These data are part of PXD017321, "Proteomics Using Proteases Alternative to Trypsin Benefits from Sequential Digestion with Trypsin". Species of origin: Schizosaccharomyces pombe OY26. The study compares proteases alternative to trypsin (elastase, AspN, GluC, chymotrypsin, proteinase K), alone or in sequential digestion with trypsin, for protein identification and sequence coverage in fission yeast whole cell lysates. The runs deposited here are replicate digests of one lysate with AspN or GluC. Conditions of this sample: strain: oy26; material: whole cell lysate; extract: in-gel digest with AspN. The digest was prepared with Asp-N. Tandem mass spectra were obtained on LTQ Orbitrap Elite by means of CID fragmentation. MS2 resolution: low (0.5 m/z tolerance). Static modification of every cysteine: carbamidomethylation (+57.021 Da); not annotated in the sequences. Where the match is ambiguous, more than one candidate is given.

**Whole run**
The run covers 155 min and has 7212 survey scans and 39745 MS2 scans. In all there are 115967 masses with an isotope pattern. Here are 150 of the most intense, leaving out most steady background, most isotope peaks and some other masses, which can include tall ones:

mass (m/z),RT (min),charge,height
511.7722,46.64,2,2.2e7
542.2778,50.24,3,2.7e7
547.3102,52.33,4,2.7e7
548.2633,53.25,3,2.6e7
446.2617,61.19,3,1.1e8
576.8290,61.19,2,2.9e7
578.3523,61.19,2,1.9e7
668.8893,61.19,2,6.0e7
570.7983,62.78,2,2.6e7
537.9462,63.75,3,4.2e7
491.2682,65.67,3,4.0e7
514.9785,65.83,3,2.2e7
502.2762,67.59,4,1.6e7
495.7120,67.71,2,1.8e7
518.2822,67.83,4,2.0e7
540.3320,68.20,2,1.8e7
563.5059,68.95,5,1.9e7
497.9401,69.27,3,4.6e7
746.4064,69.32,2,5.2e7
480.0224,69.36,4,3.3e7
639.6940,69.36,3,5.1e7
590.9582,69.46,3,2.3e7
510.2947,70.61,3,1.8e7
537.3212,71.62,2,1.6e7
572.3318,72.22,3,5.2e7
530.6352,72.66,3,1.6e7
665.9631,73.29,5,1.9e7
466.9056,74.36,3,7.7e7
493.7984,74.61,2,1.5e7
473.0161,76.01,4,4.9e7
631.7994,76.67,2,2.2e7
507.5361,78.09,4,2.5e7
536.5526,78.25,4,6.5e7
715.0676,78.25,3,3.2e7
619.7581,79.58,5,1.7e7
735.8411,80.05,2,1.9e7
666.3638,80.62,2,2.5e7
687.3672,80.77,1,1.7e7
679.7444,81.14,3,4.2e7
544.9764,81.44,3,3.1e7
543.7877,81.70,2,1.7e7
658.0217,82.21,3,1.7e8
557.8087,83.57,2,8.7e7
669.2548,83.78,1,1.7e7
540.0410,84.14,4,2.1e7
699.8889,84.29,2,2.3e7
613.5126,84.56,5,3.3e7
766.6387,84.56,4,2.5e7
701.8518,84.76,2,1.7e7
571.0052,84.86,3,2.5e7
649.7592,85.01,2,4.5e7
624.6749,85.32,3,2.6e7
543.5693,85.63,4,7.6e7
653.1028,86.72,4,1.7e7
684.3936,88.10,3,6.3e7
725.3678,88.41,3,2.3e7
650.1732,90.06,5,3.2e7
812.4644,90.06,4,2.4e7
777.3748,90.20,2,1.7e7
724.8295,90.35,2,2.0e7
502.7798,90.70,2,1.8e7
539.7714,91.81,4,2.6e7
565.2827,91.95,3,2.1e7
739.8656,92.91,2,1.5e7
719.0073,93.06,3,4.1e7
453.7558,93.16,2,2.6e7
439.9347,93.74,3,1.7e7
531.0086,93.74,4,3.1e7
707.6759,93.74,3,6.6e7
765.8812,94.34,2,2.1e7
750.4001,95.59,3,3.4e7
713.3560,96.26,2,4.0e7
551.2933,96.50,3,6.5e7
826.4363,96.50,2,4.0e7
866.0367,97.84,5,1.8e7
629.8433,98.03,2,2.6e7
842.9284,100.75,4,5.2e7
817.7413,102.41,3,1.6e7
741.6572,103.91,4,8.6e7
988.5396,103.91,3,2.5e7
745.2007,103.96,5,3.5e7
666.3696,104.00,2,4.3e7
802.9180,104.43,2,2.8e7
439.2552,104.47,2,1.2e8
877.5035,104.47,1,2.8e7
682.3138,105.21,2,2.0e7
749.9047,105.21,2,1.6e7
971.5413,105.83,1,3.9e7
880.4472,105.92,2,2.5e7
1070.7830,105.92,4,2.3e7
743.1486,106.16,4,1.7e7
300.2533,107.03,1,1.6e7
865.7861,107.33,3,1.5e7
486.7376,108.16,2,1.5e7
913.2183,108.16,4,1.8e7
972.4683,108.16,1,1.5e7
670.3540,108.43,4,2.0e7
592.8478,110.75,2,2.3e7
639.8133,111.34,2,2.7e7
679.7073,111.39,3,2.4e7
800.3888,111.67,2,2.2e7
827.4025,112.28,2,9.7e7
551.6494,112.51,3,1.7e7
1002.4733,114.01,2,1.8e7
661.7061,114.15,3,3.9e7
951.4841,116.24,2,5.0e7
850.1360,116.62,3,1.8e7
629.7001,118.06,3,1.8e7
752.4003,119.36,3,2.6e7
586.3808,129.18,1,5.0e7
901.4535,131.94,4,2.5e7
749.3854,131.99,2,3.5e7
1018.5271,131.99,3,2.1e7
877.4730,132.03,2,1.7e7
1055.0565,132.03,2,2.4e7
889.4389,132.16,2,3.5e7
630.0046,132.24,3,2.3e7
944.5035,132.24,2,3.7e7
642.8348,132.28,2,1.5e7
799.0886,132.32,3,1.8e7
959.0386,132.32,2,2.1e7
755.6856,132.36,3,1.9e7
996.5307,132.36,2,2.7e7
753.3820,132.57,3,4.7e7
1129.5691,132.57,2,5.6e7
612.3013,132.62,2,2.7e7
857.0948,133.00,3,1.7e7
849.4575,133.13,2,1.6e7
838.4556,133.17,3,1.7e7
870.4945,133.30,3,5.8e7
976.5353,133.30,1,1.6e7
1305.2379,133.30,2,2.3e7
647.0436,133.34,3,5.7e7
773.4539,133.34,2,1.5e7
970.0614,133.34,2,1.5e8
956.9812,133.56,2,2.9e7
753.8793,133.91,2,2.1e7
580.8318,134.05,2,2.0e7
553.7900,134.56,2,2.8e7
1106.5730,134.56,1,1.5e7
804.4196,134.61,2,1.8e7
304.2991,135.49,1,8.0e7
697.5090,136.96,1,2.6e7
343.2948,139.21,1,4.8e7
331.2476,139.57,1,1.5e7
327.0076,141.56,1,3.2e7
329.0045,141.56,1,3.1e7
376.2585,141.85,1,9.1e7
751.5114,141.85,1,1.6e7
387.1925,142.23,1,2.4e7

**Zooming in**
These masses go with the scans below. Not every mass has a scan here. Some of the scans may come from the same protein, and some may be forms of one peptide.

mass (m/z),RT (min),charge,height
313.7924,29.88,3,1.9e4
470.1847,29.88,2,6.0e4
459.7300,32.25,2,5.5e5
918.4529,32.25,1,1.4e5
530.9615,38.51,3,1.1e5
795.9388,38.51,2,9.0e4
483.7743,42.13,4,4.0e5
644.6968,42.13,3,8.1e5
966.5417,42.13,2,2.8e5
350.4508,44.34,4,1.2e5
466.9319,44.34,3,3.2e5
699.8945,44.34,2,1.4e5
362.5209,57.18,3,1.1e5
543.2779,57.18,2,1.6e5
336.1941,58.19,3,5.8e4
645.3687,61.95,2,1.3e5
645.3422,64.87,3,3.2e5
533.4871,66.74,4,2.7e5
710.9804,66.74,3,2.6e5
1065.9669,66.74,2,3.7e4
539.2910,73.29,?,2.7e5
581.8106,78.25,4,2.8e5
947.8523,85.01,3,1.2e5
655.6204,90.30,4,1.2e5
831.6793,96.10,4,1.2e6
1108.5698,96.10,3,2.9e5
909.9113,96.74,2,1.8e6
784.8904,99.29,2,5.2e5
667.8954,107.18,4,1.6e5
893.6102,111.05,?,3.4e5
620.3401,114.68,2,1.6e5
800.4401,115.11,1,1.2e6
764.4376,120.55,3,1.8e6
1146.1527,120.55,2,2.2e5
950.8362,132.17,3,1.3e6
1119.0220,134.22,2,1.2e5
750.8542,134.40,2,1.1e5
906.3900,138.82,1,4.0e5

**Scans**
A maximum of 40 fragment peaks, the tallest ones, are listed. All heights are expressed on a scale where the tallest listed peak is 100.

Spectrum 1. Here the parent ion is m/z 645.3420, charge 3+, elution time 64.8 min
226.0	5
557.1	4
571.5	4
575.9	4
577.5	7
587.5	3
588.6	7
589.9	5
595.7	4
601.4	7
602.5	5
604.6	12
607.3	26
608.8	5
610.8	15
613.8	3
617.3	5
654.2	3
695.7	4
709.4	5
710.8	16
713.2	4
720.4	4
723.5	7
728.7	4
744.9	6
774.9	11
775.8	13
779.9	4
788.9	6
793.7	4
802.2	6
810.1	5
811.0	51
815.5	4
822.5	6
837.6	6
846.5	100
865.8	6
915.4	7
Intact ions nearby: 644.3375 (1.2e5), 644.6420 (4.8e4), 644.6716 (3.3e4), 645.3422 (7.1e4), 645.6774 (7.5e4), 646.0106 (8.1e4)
Putative IDs:
1. DKAAELTRQVITRCSVS (0.99)
From: 3-hydroxy-3-methylglutaryl-coenzyme A reductase (hmg1, Q10283)
Explained peaks:
709.4	y_6
822.5	y_7
710.8	y_12++
774.9	y_13++
607.3	y_16+++
557.1	b_10++
610.8	b_16+++
226.0	b_2-H2O
604.6	b_11-H2O++ or b_16-H2O+++

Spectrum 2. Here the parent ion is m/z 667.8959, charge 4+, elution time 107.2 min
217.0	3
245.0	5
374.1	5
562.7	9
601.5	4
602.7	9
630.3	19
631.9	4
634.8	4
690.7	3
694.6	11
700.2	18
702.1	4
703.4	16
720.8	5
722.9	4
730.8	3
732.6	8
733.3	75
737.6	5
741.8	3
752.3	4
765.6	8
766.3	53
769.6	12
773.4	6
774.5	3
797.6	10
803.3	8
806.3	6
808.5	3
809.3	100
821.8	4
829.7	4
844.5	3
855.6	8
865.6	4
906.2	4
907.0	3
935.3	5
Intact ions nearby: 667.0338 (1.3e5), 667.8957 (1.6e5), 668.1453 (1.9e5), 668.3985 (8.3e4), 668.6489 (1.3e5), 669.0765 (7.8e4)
Putative IDs:
1. DEEVVQLTLAKKIPLYALERVLK (0.90)
From: 3-hydroxy-3-methylglutaryl-coenzyme A reductase (hmg1, Q10283)
Explained peaks:
601.5	y_10++
821.8	y_14++
733.3	y_19+++
766.3	y_20+++
809.3	y_21+++
245.0	b_2
374.1	b_3
700.2	b_6
217.0	a_2

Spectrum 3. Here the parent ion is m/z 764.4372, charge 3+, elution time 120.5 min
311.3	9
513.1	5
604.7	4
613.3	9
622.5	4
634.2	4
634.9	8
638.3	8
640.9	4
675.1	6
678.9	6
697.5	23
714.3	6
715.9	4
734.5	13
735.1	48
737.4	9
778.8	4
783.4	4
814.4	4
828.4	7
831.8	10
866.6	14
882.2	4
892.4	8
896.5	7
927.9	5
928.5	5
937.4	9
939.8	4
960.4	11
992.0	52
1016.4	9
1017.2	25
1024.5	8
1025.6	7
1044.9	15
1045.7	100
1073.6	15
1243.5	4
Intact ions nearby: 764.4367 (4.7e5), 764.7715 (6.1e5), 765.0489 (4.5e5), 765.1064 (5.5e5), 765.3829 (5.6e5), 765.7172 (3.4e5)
Putative IDs:
1. DRIVGELLQPGGIEALEKIGIA (0.90)
From: Squalene epoxidase erg1 (erg1, Q9C1W3)
Explained peaks:
814.4	y_8
634.2	y_13++
783.4	b_7
896.5	b_8
1024.5	b_9
675.1	b_13++
831.8	b_16++
960.4	b_18++
1016.4	b_19++
1044.9	b_20++
697.5	b_20+++
735.1	b_21+++
613.3	y_6-NH3

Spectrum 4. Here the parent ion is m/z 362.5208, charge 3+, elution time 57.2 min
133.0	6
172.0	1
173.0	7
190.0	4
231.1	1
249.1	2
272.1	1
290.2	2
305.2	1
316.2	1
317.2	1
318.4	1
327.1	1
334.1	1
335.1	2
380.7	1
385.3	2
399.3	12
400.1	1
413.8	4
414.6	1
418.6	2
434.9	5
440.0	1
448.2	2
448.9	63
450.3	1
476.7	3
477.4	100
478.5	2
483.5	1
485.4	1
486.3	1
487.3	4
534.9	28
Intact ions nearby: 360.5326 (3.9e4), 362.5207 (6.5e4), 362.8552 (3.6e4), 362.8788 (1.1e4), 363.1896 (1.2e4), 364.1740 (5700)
Putative IDs:
1. DRGFHALVGN (0.99)
From: Putative lysine N-acyltransferase C17G9.06c (SPBC17G9.06c, Q9UUE3)
Explained peaks:
133.0	y_1
190.0	y_2
399.3	b_7++
448.9	b_8++
477.4	b_9++
173.0	y_2-NH3
385.3	y_4-NH3

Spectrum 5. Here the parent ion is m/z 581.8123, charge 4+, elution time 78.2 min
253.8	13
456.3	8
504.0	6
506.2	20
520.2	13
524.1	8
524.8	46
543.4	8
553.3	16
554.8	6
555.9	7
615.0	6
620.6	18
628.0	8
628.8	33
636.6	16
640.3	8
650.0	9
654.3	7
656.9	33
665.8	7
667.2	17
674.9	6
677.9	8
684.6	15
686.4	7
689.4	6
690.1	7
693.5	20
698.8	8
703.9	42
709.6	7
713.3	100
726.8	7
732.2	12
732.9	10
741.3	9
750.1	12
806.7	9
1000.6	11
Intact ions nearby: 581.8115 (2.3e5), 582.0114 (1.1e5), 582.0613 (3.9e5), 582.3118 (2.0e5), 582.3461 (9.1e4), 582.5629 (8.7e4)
Putative IDs:
1. DDVRKVLIEEGLSESTARHVA (0.99)
From: 3-hydroxy-3-methylglutaryl-coenzyme A reductase (hmg1, Q10283)
Explained peaks:
553.3	y_5
654.3	y_6
741.3	y_7
628.8	y_12++
693.5	y_13++
750.1	y_14++
806.7	y_15++
665.8	y_18+++
698.8	y_19+++
713.3	b_6
628.0	b_11++
667.2	b_18+++
684.6	b_12++ or y_13-H2O++

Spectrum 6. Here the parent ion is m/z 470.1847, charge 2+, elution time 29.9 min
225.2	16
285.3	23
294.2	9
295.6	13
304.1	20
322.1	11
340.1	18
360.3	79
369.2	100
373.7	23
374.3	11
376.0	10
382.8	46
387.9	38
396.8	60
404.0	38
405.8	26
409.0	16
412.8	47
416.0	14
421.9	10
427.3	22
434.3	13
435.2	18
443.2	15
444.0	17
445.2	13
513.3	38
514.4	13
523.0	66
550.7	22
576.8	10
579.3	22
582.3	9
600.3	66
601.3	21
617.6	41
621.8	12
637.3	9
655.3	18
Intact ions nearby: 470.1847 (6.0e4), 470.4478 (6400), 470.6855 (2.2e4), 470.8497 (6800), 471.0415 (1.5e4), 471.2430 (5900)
Putative IDs:
1. DSHSPMHE (0.99)
From: 3-hydroxy-3-methylglutaryl-coenzyme A reductase (hmg1, Q10283)
Explained peaks:
285.3	y_2
513.3	y_4
600.3	y_5
369.2	y_6++
412.8	y_7++
340.1	b_3
427.3	b_4
655.3	b_6
396.8	b_7++
582.3	y_5-H2O
322.1	b_3-H2O
637.3	b_6-H2O
514.4	y_4 M+1
601.3	y_5 M+1

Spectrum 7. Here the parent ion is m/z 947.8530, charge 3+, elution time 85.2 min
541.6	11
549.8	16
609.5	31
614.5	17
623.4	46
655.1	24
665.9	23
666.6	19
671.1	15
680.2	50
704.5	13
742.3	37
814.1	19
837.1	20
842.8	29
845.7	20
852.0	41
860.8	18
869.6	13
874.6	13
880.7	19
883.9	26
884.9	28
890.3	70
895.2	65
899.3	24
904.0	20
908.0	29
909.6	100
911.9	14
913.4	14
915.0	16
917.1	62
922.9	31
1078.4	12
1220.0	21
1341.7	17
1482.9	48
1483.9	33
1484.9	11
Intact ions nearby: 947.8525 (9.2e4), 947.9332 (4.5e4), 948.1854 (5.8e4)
Putative IDs:
1. DRLRSMPNQFLPPTVNRTKGMILVG with an M+1 precursor (0.60)
From: Squalene epoxidase erg1 (erg1, Q9C1W3), if the peptide is right
Explained peaks:
1482.9	y_14
742.3	y_14++
909.6	y_24+++
549.8	b_9++
680.2	b_11++
852.0	b_22+++
922.9	b_24+++
1341.7	b_11-NH3
623.4	b_10++ or b_16+++
1483.9	y_14 M+1

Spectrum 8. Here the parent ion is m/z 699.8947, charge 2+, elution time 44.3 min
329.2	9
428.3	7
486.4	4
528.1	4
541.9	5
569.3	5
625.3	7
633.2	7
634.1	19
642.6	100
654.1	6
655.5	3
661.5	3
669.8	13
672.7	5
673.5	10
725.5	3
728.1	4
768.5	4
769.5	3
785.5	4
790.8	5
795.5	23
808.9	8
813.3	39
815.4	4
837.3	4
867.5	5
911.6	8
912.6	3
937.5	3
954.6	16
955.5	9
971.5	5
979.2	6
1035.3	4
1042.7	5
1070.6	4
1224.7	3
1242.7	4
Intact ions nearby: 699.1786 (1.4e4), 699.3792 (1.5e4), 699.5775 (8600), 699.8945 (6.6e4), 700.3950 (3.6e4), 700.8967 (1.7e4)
Putative IDs:
1. DALKSVNSRVPGR (0.99)
From: 3-hydroxy-3-methylglutaryl-coenzyme A reductase (hmg1, Q10283)
Explained peaks:
329.2	y_3
785.5	y_7
642.6	y_12++
815.4	b_8
1070.6	b_10
1224.7	b_12
768.5	y_7-NH3
867.5	y_8-NH3
1042.7	a_10
954.6	b_9-NH3 or y_9-NH3

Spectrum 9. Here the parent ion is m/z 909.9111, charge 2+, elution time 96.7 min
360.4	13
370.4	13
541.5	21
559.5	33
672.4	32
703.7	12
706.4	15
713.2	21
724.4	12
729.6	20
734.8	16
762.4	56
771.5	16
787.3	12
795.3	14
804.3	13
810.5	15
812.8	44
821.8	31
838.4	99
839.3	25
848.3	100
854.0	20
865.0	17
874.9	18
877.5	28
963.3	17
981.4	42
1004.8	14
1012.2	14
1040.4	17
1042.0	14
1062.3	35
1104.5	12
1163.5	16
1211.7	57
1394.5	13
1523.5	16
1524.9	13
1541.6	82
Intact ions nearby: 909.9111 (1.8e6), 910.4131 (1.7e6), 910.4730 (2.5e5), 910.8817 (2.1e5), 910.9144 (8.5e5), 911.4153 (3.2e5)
Putative IDs:
1. [Acetyl]-SEQHSLNPFESGSVTAS (0.90)
From: Reticulon-like protein 1 (rtn1, P53694)
Explained peaks:
981.4	y_10
724.4	b_6
838.4	b_7
1211.7	b_10
1541.6	b_14
771.5	b_14++
821.8	b_15++
706.4	b_6-H2O
810.5	a_7
839.3	b_7 M+1

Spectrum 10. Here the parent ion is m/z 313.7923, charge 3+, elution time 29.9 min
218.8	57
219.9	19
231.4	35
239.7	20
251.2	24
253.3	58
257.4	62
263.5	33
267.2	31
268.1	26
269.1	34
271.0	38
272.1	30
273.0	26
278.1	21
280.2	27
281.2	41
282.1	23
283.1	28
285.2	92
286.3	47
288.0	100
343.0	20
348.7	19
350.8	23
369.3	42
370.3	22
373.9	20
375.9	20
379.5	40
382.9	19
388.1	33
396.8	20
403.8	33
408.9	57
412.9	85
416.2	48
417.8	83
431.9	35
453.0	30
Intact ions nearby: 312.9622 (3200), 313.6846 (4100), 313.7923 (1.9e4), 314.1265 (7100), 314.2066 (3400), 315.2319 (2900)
Same neutral mass as scan 6, at another charge and at about the same time. The peaks in common include that scan's b_7++, y_2, y_6++ and y_7++.
Putative IDs:
1. DSHSPMHE (0.99)
From: 3-hydroxy-3-methylglutaryl-coenzyme A reductase (hmg1, Q10283)
Explained peaks:
285.2	y_2
416.2	y_3
257.4	y_4++
369.3	y_6++
412.9	y_7++
396.8	b_7++

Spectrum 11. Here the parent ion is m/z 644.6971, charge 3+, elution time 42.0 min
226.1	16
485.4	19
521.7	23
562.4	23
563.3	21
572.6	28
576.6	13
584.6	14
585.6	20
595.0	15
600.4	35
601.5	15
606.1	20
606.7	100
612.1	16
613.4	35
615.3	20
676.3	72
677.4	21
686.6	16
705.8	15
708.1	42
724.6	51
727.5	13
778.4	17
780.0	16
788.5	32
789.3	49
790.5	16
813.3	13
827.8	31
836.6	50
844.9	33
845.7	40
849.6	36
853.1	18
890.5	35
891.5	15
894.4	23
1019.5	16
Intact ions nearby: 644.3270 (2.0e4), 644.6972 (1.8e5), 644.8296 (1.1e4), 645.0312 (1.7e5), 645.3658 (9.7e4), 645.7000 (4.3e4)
Putative IDs:
1. DKLKKQATETINTTVNK (0.99)
From: Reticulon-like protein 1 (rtn1, P53694)
Explained peaks:
562.4	y_5
676.3	y_6
789.3	y_7
890.5	y_8
1019.5	y_9
724.6	y_13++
788.5	y_14++
844.9	y_15++
606.7	y_16+++
485.4	b_4
613.4	b_5
521.7	b_9++
572.6	b_10++
836.6	b_15++
226.1	b_2-H2O
727.5	b_13-H2O++
677.4	y_6 M+1
790.5	y_7 M+1
891.5	y_8 M+1

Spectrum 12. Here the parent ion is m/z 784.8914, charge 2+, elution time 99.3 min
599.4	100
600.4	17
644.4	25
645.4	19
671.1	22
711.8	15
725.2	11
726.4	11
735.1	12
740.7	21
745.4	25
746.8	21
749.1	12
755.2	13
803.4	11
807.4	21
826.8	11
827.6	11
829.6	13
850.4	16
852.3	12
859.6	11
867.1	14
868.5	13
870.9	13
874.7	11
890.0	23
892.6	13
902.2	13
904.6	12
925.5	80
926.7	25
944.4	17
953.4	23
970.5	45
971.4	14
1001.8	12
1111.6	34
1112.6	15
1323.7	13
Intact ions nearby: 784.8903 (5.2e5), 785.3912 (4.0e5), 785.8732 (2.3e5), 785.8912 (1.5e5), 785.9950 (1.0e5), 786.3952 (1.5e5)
Putative IDs:
1. DITQWYYPANAKV (0.99)
From: 3-hydroxy-3-methylglutaryl-coenzyme A reductase (hmg1, Q10283)
Explained peaks:
599.4	y_6
925.5	y_8
1111.6	y_9
671.1	y_11++
644.4	b_5
807.4	b_6
970.5	b_7
745.4	y_7-NH3
953.4	b_7-NH3
1323.7	b_11 or y_11-NH3
600.4	y_6 M+1
971.4	b_7 M+1
1112.6	y_9 M+1

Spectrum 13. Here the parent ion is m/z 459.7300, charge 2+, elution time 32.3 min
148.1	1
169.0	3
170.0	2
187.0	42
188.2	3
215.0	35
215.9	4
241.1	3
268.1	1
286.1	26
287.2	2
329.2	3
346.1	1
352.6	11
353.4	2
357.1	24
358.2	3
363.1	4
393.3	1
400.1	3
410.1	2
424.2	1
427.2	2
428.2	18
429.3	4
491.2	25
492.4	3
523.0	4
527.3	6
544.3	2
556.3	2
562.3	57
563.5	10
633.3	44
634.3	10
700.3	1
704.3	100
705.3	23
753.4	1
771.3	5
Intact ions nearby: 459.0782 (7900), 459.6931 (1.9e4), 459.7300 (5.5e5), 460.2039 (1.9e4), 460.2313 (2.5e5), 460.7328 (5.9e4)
Putative IDs:
1. DVAAAKSGAE (0.99)
From: Reticulon-like protein 1 (rtn1, P53694)
Explained peaks:
363.1	y_4
491.2	y_5
562.3	y_6
633.3	y_7
704.3	y_8
352.6	y_8++
215.0	b_2
286.1	b_3
357.1	b_4
428.2	b_5
556.3	b_6
700.3	b_8
771.3	b_9
544.3	y_6-H2O
268.1	b_3-H2O
187.0	a_2
329.2	a_4
400.1	a_5
358.2	b_4 M+1
429.3	b_5 M+1
492.4	y_5 M+1
634.3	y_7 M+1
705.3	y_8 M+1

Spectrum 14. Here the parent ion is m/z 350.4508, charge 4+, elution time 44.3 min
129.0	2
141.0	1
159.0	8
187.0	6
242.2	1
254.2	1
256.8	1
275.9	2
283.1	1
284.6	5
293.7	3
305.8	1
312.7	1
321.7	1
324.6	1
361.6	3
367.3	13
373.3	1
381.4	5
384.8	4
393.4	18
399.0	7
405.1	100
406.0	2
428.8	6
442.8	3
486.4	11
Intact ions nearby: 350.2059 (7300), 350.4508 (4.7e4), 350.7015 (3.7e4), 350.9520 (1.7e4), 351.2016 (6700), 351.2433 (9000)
Putative IDs:
1. DALKSVNSRVPGR (0.90)
From: 3-hydroxy-3-methylglutaryl-coenzyme A reductase (hmg1, Q10283)
Explained peaks:
393.4	y_7++
442.8	y_8++
367.3	y_10+++
405.1	y_11+++
428.8	y_12+++
187.0	b_2
159.0	a_2
486.4	y_9++ or b_9++

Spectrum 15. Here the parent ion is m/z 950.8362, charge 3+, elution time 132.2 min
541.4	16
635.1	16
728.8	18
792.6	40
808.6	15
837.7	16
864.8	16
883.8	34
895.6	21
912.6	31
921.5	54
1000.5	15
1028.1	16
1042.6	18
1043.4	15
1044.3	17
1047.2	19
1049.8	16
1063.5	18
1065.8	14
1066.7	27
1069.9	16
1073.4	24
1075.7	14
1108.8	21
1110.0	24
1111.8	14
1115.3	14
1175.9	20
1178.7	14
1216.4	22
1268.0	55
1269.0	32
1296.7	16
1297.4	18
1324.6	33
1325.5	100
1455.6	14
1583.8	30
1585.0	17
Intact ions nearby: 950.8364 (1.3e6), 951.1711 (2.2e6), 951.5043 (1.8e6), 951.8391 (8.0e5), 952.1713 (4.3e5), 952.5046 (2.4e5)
Compared with scan 3, this peptide measures about 559.20 Da heavier. Moved by the same mass, divided by the ion's charge: scan 3's b_8 to 1455.6 (b_13 here), b_9 to 1583.8 (b_14 here), b_20++ to 1324.6 (b_25++ here), b_20+++ to 883.8 (b_25+++ here), b_21+++ to 921.5 (b_26+++ here).
Putative IDs:
1. DMSEPDRIVGELLQPGGIEALEKIGIA (0.60)
From: Squalene epoxidase erg1 (erg1, Q9C1W3), if the peptide is right
Explained peaks:
1268.0	y_13
912.6	y_26+++
1455.6	b_13
728.8	b_13++
1583.8	b_14
792.6	b_14++
1175.9	b_22++
864.8	b_24+++
1324.6	b_25++
883.8	b_25+++
921.5	b_26+++
895.6	y_18-H2O++
1325.5	b_12-NH3
1269.0	y_13 M+1
1585.0	b_14 M+1

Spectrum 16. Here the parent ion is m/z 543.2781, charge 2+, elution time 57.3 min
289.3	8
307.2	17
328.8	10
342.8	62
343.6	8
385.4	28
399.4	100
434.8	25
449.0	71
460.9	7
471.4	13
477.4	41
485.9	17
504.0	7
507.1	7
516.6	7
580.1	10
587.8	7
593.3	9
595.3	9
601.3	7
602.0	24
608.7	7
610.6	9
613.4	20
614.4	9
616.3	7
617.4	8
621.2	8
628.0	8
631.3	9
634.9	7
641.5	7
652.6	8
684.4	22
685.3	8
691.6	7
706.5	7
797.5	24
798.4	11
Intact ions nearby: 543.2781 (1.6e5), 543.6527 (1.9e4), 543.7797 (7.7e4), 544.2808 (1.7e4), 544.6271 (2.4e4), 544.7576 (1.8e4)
The same neutral mass as scan 4, in a different charge state and at about the same time. The peaks in common include scan 4's b_7++, b_8++ and b_9++.
Putative IDs:
1. DRGFHALVGN (0.99)
From: Putative lysine N-acyltransferase C17G9.06c (SPBC17G9.06c, Q9UUE3)
Explained peaks:
289.3	y_3
610.6	y_6
485.9	y_9++
613.4	b_5
684.4	b_6
342.8	b_6++
797.5	b_7
399.4	b_7++
449.0	b_8++
477.4	b_9++
593.3	y_6-NH3
595.3	b_5-H2O
614.4	b_5 M+1
685.3	b_6 M+1
798.4	b_7 M+1

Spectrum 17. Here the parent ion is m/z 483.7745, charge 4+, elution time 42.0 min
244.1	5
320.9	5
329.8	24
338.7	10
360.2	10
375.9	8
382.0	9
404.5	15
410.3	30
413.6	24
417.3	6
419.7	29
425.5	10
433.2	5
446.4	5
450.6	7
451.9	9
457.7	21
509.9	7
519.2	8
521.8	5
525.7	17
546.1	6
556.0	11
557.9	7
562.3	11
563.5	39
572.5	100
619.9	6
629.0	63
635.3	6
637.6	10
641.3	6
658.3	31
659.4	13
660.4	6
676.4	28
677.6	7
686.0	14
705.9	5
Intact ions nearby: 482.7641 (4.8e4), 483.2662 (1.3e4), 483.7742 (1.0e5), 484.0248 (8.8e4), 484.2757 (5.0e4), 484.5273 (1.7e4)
The same neutral mass as scan 11, at another charge and at about the same time. The peaks in common include that scan's b_9++, b_10++, y_5 and y_6.
Putative IDs:
1. DKLKKQATETINTTVNK (0.99)
From: Reticulon-like protein 1 (rtn1, P53694)
Explained peaks:
360.2	y_3
562.3	y_5
676.4	y_6
338.7	y_6++
521.8	b_9++
572.5	b_10++
382.0	b_10+++
629.0	b_11++
686.0	b_12++
658.3	y_6-H2O
563.5	b_10-H2O++
457.7	b_8++ or b_12+++
659.4	y_6-H2O M+1

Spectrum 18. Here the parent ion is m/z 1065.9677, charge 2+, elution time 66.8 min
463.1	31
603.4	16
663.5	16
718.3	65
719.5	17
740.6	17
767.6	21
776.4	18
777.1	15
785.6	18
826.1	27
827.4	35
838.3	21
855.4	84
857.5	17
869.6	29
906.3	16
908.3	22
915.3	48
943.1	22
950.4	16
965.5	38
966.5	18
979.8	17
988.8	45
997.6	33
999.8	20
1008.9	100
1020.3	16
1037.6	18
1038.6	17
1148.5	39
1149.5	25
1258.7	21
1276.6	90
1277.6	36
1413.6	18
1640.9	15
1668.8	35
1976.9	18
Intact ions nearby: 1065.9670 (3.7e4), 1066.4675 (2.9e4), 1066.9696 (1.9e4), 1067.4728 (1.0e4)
Putative IDs:
1. DSNNMRHPLTGGGMTVCFH (0.99)
From: Squalene epoxidase erg1 (erg1, Q9C1W3)
Explained peaks:
463.1	y_3
908.3	y_8
965.5	y_9
1276.6	y_12
1413.6	y_13
1008.9	y_18++
718.3	b_6
855.4	b_7
1668.8	b_16
838.3	b_7-NH3
1148.5	b_10-H2O
603.4	b_11-H2O++
827.4	a_7
1037.6	a_9
776.4	y_6-H2O or y_14-H2O++
785.6	y_14++ or b_15++
719.5	b_6 M+1
966.5	y_9 M+1
1277.6	y_12 M+1

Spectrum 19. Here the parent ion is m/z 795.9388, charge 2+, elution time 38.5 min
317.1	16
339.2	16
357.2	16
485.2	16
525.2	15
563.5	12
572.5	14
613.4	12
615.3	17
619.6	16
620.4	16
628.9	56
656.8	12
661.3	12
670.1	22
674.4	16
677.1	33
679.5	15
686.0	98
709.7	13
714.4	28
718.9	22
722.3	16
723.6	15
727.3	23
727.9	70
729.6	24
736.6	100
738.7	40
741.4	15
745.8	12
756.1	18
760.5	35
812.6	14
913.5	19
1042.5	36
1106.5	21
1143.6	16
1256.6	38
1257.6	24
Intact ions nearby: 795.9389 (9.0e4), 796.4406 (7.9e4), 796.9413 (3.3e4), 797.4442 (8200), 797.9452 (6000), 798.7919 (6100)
Relative to scan 17, the neutral mass is about 341.21 Da lighter. Shared peaks include that scan's b_10++, b_11++ and b_12++.
Putative IDs:
1. DKLKKQATETINTT (0.99)
From: Reticulon-like protein 1 (rtn1, P53694)
Explained peaks:
1106.5	y_10
674.4	y_12++
738.7	y_13++
357.2	b_3
485.2	b_4
613.4	b_5
741.4	b_6
812.6	b_7
913.5	b_8
1042.5	b_9
1143.6	b_10
572.5	b_10++
1256.6	b_11
628.9	b_11++
686.0	b_12++
736.6	b_13++
317.1	y_3-H2O
661.3	y_6-NH3
339.2	b_3-H2O
1257.6	b_11 M+1

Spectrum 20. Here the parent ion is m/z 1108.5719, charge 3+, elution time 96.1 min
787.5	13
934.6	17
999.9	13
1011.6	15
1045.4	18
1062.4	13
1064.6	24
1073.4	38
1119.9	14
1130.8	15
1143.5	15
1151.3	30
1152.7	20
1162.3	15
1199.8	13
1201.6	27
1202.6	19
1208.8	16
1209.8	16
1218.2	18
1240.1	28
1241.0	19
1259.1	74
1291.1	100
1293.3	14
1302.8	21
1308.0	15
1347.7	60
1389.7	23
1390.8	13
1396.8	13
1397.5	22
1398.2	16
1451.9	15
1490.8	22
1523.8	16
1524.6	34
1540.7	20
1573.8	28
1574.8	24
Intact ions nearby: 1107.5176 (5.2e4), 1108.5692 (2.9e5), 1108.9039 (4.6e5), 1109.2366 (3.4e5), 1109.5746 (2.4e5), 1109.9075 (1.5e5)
Putative IDs:
1. DETGEVITGVVTSSKKSESPVEYKAPLTIVC (0.90)
From: Squalene epoxidase erg1 (erg1, Q9C1W3)
Explained peaks:
1064.6	y_9
1389.7	y_12
1062.4	y_19++
1162.3	y_21++
1240.1	y_23++
1291.1	y_24++
1347.7	y_25++
1396.8	y_26++
1540.7	y_29++
1201.6	b_12
1130.8	b_22++
1523.8	b_29++
1573.8	b_30++
1302.8	b_25-H2O++
1202.6	b_12 M+1
1390.8	y_12 M+1

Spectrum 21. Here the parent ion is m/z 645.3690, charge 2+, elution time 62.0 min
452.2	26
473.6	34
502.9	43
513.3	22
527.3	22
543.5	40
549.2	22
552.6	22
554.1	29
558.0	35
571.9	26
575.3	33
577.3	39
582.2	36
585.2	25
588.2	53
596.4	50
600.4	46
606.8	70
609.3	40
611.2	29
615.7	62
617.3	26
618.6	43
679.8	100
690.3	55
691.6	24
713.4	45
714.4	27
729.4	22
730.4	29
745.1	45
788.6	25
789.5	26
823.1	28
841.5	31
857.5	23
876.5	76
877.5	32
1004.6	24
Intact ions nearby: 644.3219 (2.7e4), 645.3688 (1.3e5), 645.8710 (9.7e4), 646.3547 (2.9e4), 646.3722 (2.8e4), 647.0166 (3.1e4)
Putative IDs:
1. DAVKSVLKTTVE (0.99)
From: 3-hydroxy-3-methylglutaryl-coenzyme A reductase (hmg1, Q10283)
Explained peaks:
577.3	y_5
690.3	y_6
789.5	y_7
876.5	y_8
1004.6	y_9
502.9	y_9++
552.6	y_10++
600.4	b_6
713.4	b_7
841.5	b_8
571.9	b_11++
714.4	b_7 M+1
877.5	y_8 M+1

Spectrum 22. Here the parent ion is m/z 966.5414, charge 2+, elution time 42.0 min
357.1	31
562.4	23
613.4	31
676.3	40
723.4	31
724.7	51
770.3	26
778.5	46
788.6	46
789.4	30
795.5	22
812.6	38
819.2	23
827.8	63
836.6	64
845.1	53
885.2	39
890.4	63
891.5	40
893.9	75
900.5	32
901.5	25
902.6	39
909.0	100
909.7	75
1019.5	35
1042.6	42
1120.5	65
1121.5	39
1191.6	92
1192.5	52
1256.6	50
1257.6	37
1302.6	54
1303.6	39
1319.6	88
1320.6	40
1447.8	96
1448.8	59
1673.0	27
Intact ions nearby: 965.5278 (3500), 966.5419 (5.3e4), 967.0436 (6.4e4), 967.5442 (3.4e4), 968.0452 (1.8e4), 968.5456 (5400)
Same neutral mass as scan 11, in a different charge state and at about the same time. Recurring here: that scan's b_5, b_15++, y_5, y_6, y_8, y_9, y_14++ and y_15++.
Putative IDs:
1. DKLKKQATETINTTVNK (0.99)
From: Reticulon-like protein 1 (rtn1, P53694)
Explained peaks:
562.4	y_5
676.3	y_6
890.4	y_8
1019.5	y_9
1120.5	y_10
1191.6	y_11
1319.6	y_12
1447.8	y_13
788.6	y_14++
845.1	y_15++
909.0	y_16++
357.1	b_3
613.4	b_5
812.6	b_7
1042.6	b_9
1256.6	b_11
836.6	b_15++
723.4	b_6-H2O
795.5	b_7-NH3
891.5	y_8 M+1
1121.5	y_10 M+1
1192.5	y_11 M+1
1257.6	b_11 M+1
1320.6	y_12 M+1
1448.8	y_13 M+1

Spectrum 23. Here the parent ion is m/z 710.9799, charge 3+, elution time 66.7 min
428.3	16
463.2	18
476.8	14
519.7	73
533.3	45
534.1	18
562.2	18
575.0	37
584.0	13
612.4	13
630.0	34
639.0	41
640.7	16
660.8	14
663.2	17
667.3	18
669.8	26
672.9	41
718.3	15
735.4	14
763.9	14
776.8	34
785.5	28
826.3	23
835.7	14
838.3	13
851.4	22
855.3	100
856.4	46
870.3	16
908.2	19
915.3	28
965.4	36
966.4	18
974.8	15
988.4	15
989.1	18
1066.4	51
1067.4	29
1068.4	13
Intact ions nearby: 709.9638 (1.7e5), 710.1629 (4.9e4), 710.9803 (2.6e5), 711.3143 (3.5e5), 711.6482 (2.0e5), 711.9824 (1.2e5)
The same neutral mass as scan 18, at another charge and at about the same time. Recurring here: that scan's b_6, b_7, y_3 and y_9.
Putative IDs:
1. DSNNMRHPLTGGGMTVCFH (0.99)
From: Squalene epoxidase erg1 (erg1, Q9C1W3)
Explained peaks:
463.2	y_3
663.2	y_5
965.4	y_9
1066.4	y_10
639.0	y_12++
672.9	y_18+++
718.3	b_6
855.3	b_7
428.3	b_7++
476.8	b_8++
533.3	b_9++
584.0	b_10++
612.4	b_11++
640.7	b_12++
669.8	b_13++
988.4	b_18++
838.3	b_7-NH3
575.0	b_10-H2O++
562.2	y_4 or b_5
785.5	y_14++ or b_15++
908.2	y_8 or y_16++
856.4	b_7 M+1
966.4	y_9 M+1
1067.4	y_10 M+1

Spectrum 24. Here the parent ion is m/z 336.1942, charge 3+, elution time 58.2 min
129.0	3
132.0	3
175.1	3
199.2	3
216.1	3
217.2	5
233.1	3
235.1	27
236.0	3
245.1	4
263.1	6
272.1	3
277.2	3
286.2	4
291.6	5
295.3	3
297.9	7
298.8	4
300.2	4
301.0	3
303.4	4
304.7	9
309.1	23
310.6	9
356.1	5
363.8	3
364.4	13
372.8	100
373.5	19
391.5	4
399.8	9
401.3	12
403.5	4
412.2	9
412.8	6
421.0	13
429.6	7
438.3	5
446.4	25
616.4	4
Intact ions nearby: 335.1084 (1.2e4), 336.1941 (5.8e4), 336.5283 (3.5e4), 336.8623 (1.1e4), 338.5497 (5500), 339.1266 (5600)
Putative IDs:
1. DFKSQRLL (0.99)
From: 3-hydroxy-3-methylglutaryl-coenzyme A reductase (hmg1, Q10283)
Explained peaks:
132.0	y_1
401.3	y_3
616.4	y_5
309.1	y_5++
372.8	y_6++
446.4	y_7++
263.1	b_2
235.1	a_2

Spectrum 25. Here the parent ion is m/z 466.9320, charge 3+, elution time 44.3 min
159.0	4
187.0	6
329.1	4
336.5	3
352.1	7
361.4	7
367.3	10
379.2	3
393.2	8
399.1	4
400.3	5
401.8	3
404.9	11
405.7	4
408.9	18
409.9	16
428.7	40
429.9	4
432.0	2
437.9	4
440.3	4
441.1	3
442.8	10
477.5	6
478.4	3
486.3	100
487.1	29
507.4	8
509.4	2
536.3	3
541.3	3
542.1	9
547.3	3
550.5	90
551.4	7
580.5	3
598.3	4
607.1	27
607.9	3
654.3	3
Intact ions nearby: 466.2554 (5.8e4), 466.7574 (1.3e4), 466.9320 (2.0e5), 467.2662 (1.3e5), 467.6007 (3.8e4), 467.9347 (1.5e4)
Putative IDs:
1. DALKSVNSRVPGR (0.99)
From: 3-hydroxy-3-methylglutaryl-coenzyme A reductase (hmg1, Q10283)
Explained peaks:
336.5	y_6++
442.8	y_8++
550.5	y_10++
367.3	y_10+++
607.1	y_11++
428.7	y_4 or y_12+++
486.3	y_9++ or b_9++

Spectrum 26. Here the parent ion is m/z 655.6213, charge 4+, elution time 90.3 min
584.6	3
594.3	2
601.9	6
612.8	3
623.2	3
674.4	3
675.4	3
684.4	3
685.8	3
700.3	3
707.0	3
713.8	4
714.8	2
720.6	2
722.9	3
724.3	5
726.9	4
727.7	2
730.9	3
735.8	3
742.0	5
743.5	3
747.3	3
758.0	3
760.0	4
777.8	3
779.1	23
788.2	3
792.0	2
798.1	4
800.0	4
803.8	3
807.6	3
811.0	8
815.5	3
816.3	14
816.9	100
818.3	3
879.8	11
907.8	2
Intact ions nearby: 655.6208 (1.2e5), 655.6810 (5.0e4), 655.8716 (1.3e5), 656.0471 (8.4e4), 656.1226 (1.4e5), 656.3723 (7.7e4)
Putative IDs:
1. DKKPAAINWIDGRGKSVIAEAIIPG (0.90)
From: 3-hydroxy-3-methylglutaryl-coenzyme A reductase (hmg1, Q10283)
Explained peaks:
779.1	b_22+++
816.9	b_15-H2O++ or b_23+++

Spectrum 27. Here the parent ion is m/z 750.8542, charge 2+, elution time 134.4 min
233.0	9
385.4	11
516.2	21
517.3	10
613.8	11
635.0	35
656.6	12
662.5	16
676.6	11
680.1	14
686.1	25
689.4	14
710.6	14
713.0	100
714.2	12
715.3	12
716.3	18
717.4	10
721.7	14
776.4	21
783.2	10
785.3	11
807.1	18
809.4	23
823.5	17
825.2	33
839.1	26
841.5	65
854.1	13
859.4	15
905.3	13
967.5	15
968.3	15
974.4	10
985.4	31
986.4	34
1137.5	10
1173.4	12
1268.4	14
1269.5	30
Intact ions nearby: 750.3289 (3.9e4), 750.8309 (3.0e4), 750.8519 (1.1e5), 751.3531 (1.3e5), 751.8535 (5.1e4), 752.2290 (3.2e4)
Putative IDs:
1. DVLGMSLEEYMTL (0.99)
From: Homoserine kinase (thr1, O43056)
Explained peaks:
233.0	y_2
785.3	y_6
985.4	y_8
1173.4	y_10
385.4	b_4
516.2	b_5
716.3	b_7
974.4	b_9
1137.5	b_10
1268.4	b_11
967.5	y_8-H2O
717.4	b_7 M+1

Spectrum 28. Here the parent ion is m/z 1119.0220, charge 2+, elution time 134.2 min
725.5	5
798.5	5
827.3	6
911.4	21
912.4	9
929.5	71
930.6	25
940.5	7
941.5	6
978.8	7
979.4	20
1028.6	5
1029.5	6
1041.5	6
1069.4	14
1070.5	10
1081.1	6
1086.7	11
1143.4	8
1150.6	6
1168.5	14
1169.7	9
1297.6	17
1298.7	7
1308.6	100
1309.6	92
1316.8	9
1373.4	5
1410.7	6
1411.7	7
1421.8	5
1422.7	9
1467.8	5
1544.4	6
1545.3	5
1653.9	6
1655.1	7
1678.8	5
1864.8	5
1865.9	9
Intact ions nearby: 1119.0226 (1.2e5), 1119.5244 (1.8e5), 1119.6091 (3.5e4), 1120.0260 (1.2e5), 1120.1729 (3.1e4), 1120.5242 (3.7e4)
Putative IDs:
1. DASVWEQIPAAELGGEGFVDF (0.90)
From: 3-hydroxy-3-methylglutaryl-coenzyme A reductase (hmg1, Q10283)
Explained peaks:
827.3	y_8
940.5	y_9
1069.4	y_10
1308.6	y_13
1678.8	y_16
1864.8	y_17
929.5	b_8
1168.5	b_11
1297.6	b_12
1410.7	b_13
1467.8	b_14
1653.9	b_16
798.5	b_7-H2O
911.4	b_8-H2O
1150.6	b_11-H2O
930.6	b_8 M+1
1070.5	y_10 M+1
1169.7	b_11 M+1
1298.7	b_12 M+1
1309.6	y_13 M+1
1655.1	b_16 M+1

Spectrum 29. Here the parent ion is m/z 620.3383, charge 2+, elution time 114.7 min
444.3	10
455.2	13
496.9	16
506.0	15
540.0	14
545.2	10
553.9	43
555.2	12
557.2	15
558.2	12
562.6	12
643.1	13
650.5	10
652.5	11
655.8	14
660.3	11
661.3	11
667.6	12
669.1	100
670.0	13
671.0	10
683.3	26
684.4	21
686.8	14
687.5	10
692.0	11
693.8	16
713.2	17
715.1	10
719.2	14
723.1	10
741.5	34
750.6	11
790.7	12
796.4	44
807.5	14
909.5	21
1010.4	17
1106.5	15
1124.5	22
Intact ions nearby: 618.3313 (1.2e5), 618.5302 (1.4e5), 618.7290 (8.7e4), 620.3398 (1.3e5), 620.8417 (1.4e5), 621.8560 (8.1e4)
Putative IDs:
1. DHFLGLILTNP (0.98)
From: Squalene epoxidase erg1 (erg1, Q9C1W3)
Explained peaks:
444.3	y_4
557.2	y_5
683.3	b_6
796.4	b_7
909.5	b_8
1010.4	b_9
553.9	y_10-H2O++ or b_10-H2O++
1106.5	b_10-H2O or y_10-H2O
1124.5	y_10 or b_10

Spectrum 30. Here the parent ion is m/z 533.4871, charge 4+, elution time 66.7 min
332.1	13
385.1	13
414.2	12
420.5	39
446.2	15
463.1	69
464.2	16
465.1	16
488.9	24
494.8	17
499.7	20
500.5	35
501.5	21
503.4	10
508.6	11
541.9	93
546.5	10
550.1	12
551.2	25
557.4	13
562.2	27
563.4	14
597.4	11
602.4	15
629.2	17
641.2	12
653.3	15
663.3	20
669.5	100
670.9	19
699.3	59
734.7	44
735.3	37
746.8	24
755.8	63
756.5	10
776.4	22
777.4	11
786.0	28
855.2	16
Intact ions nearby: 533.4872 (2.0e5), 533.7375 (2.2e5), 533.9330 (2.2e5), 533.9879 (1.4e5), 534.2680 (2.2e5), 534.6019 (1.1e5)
The same neutral mass as scan 23, at another charge and at about the same time. The peaks in common include that scan's b_13++, y_3 and y_5.
Putative IDs:
1. DSNNMRHPLTGGGMTVCFH (0.90)
From: Squalene epoxidase erg1 (erg1, Q9C1W3)
Explained peaks:
463.1	y_3
663.3	y_5
332.1	y_5++
669.5	b_13++
734.7	b_14++
562.2	y_4 or b_5
464.2	y_3 M+1

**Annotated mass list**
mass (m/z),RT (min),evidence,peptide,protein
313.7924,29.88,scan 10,DSHSPMHE,hmg1
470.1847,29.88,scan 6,DSHSPMHE,hmg1
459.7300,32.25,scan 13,DVAAAKSGAE,rtn1
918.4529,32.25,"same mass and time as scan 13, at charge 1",DVAAAKSGAE,rtn1
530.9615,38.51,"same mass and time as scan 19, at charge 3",DKLKKQATETINTT,rtn1
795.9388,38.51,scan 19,DKLKKQATETINTT,rtn1
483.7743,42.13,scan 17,DKLKKQATETINTTVNK,rtn1
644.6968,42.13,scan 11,DKLKKQATETINTTVNK,rtn1
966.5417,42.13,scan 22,DKLKKQATETINTTVNK,rtn1
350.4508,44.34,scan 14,DALKSVNSRVPGR,hmg1
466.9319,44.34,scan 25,DALKSVNSRVPGR,hmg1
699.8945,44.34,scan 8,DALKSVNSRVPGR,hmg1
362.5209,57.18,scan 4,DRGFHALVGN,SPBC17G9.06c
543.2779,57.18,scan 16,DRGFHALVGN,SPBC17G9.06c
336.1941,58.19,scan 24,DFKSQRLL,hmg1
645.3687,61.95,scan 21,DAVKSVLKTTVE,hmg1
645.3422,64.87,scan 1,DKAAELTRQVITRCSVS,hmg1
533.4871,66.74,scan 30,DSNNMRHPLTGGGMTVCFH,erg1
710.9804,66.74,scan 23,DSNNMRHPLTGGGMTVCFH,erg1
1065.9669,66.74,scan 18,DSNNMRHPLTGGGMTVCFH,erg1
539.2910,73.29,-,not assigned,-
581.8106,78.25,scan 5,DDVRKVLIEEGLSESTARHVA,hmg1
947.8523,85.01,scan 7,DRLRSMPNQFLPPTVNRTKGMILVG with an M+1 precursor (uncertain),"erg1, if the peptide is right"
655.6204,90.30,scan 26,DKKPAAINWIDGRGKSVIAEAIIPG,hmg1
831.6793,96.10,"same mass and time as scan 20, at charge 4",DETGEVITGVVTSSKKSESPVEYKAPLTIVC,erg1
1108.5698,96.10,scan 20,DETGEVITGVVTSSKKSESPVEYKAPLTIVC,erg1
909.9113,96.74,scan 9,[Acetyl]-SEQHSLNPFESGSVTAS,rtn1
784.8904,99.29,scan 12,DITQWYYPANAKV,hmg1
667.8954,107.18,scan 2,DEEVVQLTLAKKIPLYALERVLK,hmg1
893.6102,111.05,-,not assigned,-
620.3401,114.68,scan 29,DHFLGLILTNP,erg1
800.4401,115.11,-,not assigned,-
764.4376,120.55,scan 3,DRIVGELLQPGGIEALEKIGIA,erg1
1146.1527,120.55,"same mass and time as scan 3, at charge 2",DRIVGELLQPGGIEALEKIGIA,erg1
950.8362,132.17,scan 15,DMSEPDRIVGELLQPGGIEALEKIGIA (uncertain),"erg1, if the peptide is right"
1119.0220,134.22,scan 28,DASVWEQIPAAELGGEGFVDF,hmg1
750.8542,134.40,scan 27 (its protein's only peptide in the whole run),DVLGMSLEEYMTL,thr1 (rests on one peptide)
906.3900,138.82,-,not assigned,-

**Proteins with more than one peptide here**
- Scans 1, 2, 5, 6, 8, 10, 12, 14, 21, 24, 25, 26 and 28: 10 peptides of 3-hydroxy-3-methylglutaryl-coenzyme A reductase (hmg1, Q10283). These scans cover residues 73-106, 280-304, 376-396, 461-468, 616-638, 845-881 and 1041-1053 of its 1053 residues.
- Scans 3, 18, 20, 23, 29 and 30: 4 peptides of Squalene epoxidase erg1 (erg1, Q9C1W3). These scans cover residues 42-63, 136-166, 186-196 and 293-311 of its 457 residues. Scans 7 and 15 may belong here too.
- Scans 9, 11, 13, 17, 19 and 22: 4 peptides of Reticulon-like protein 1 (rtn1, P53694). These scans cover residues 2-28 and 292-308 of its 308 residues.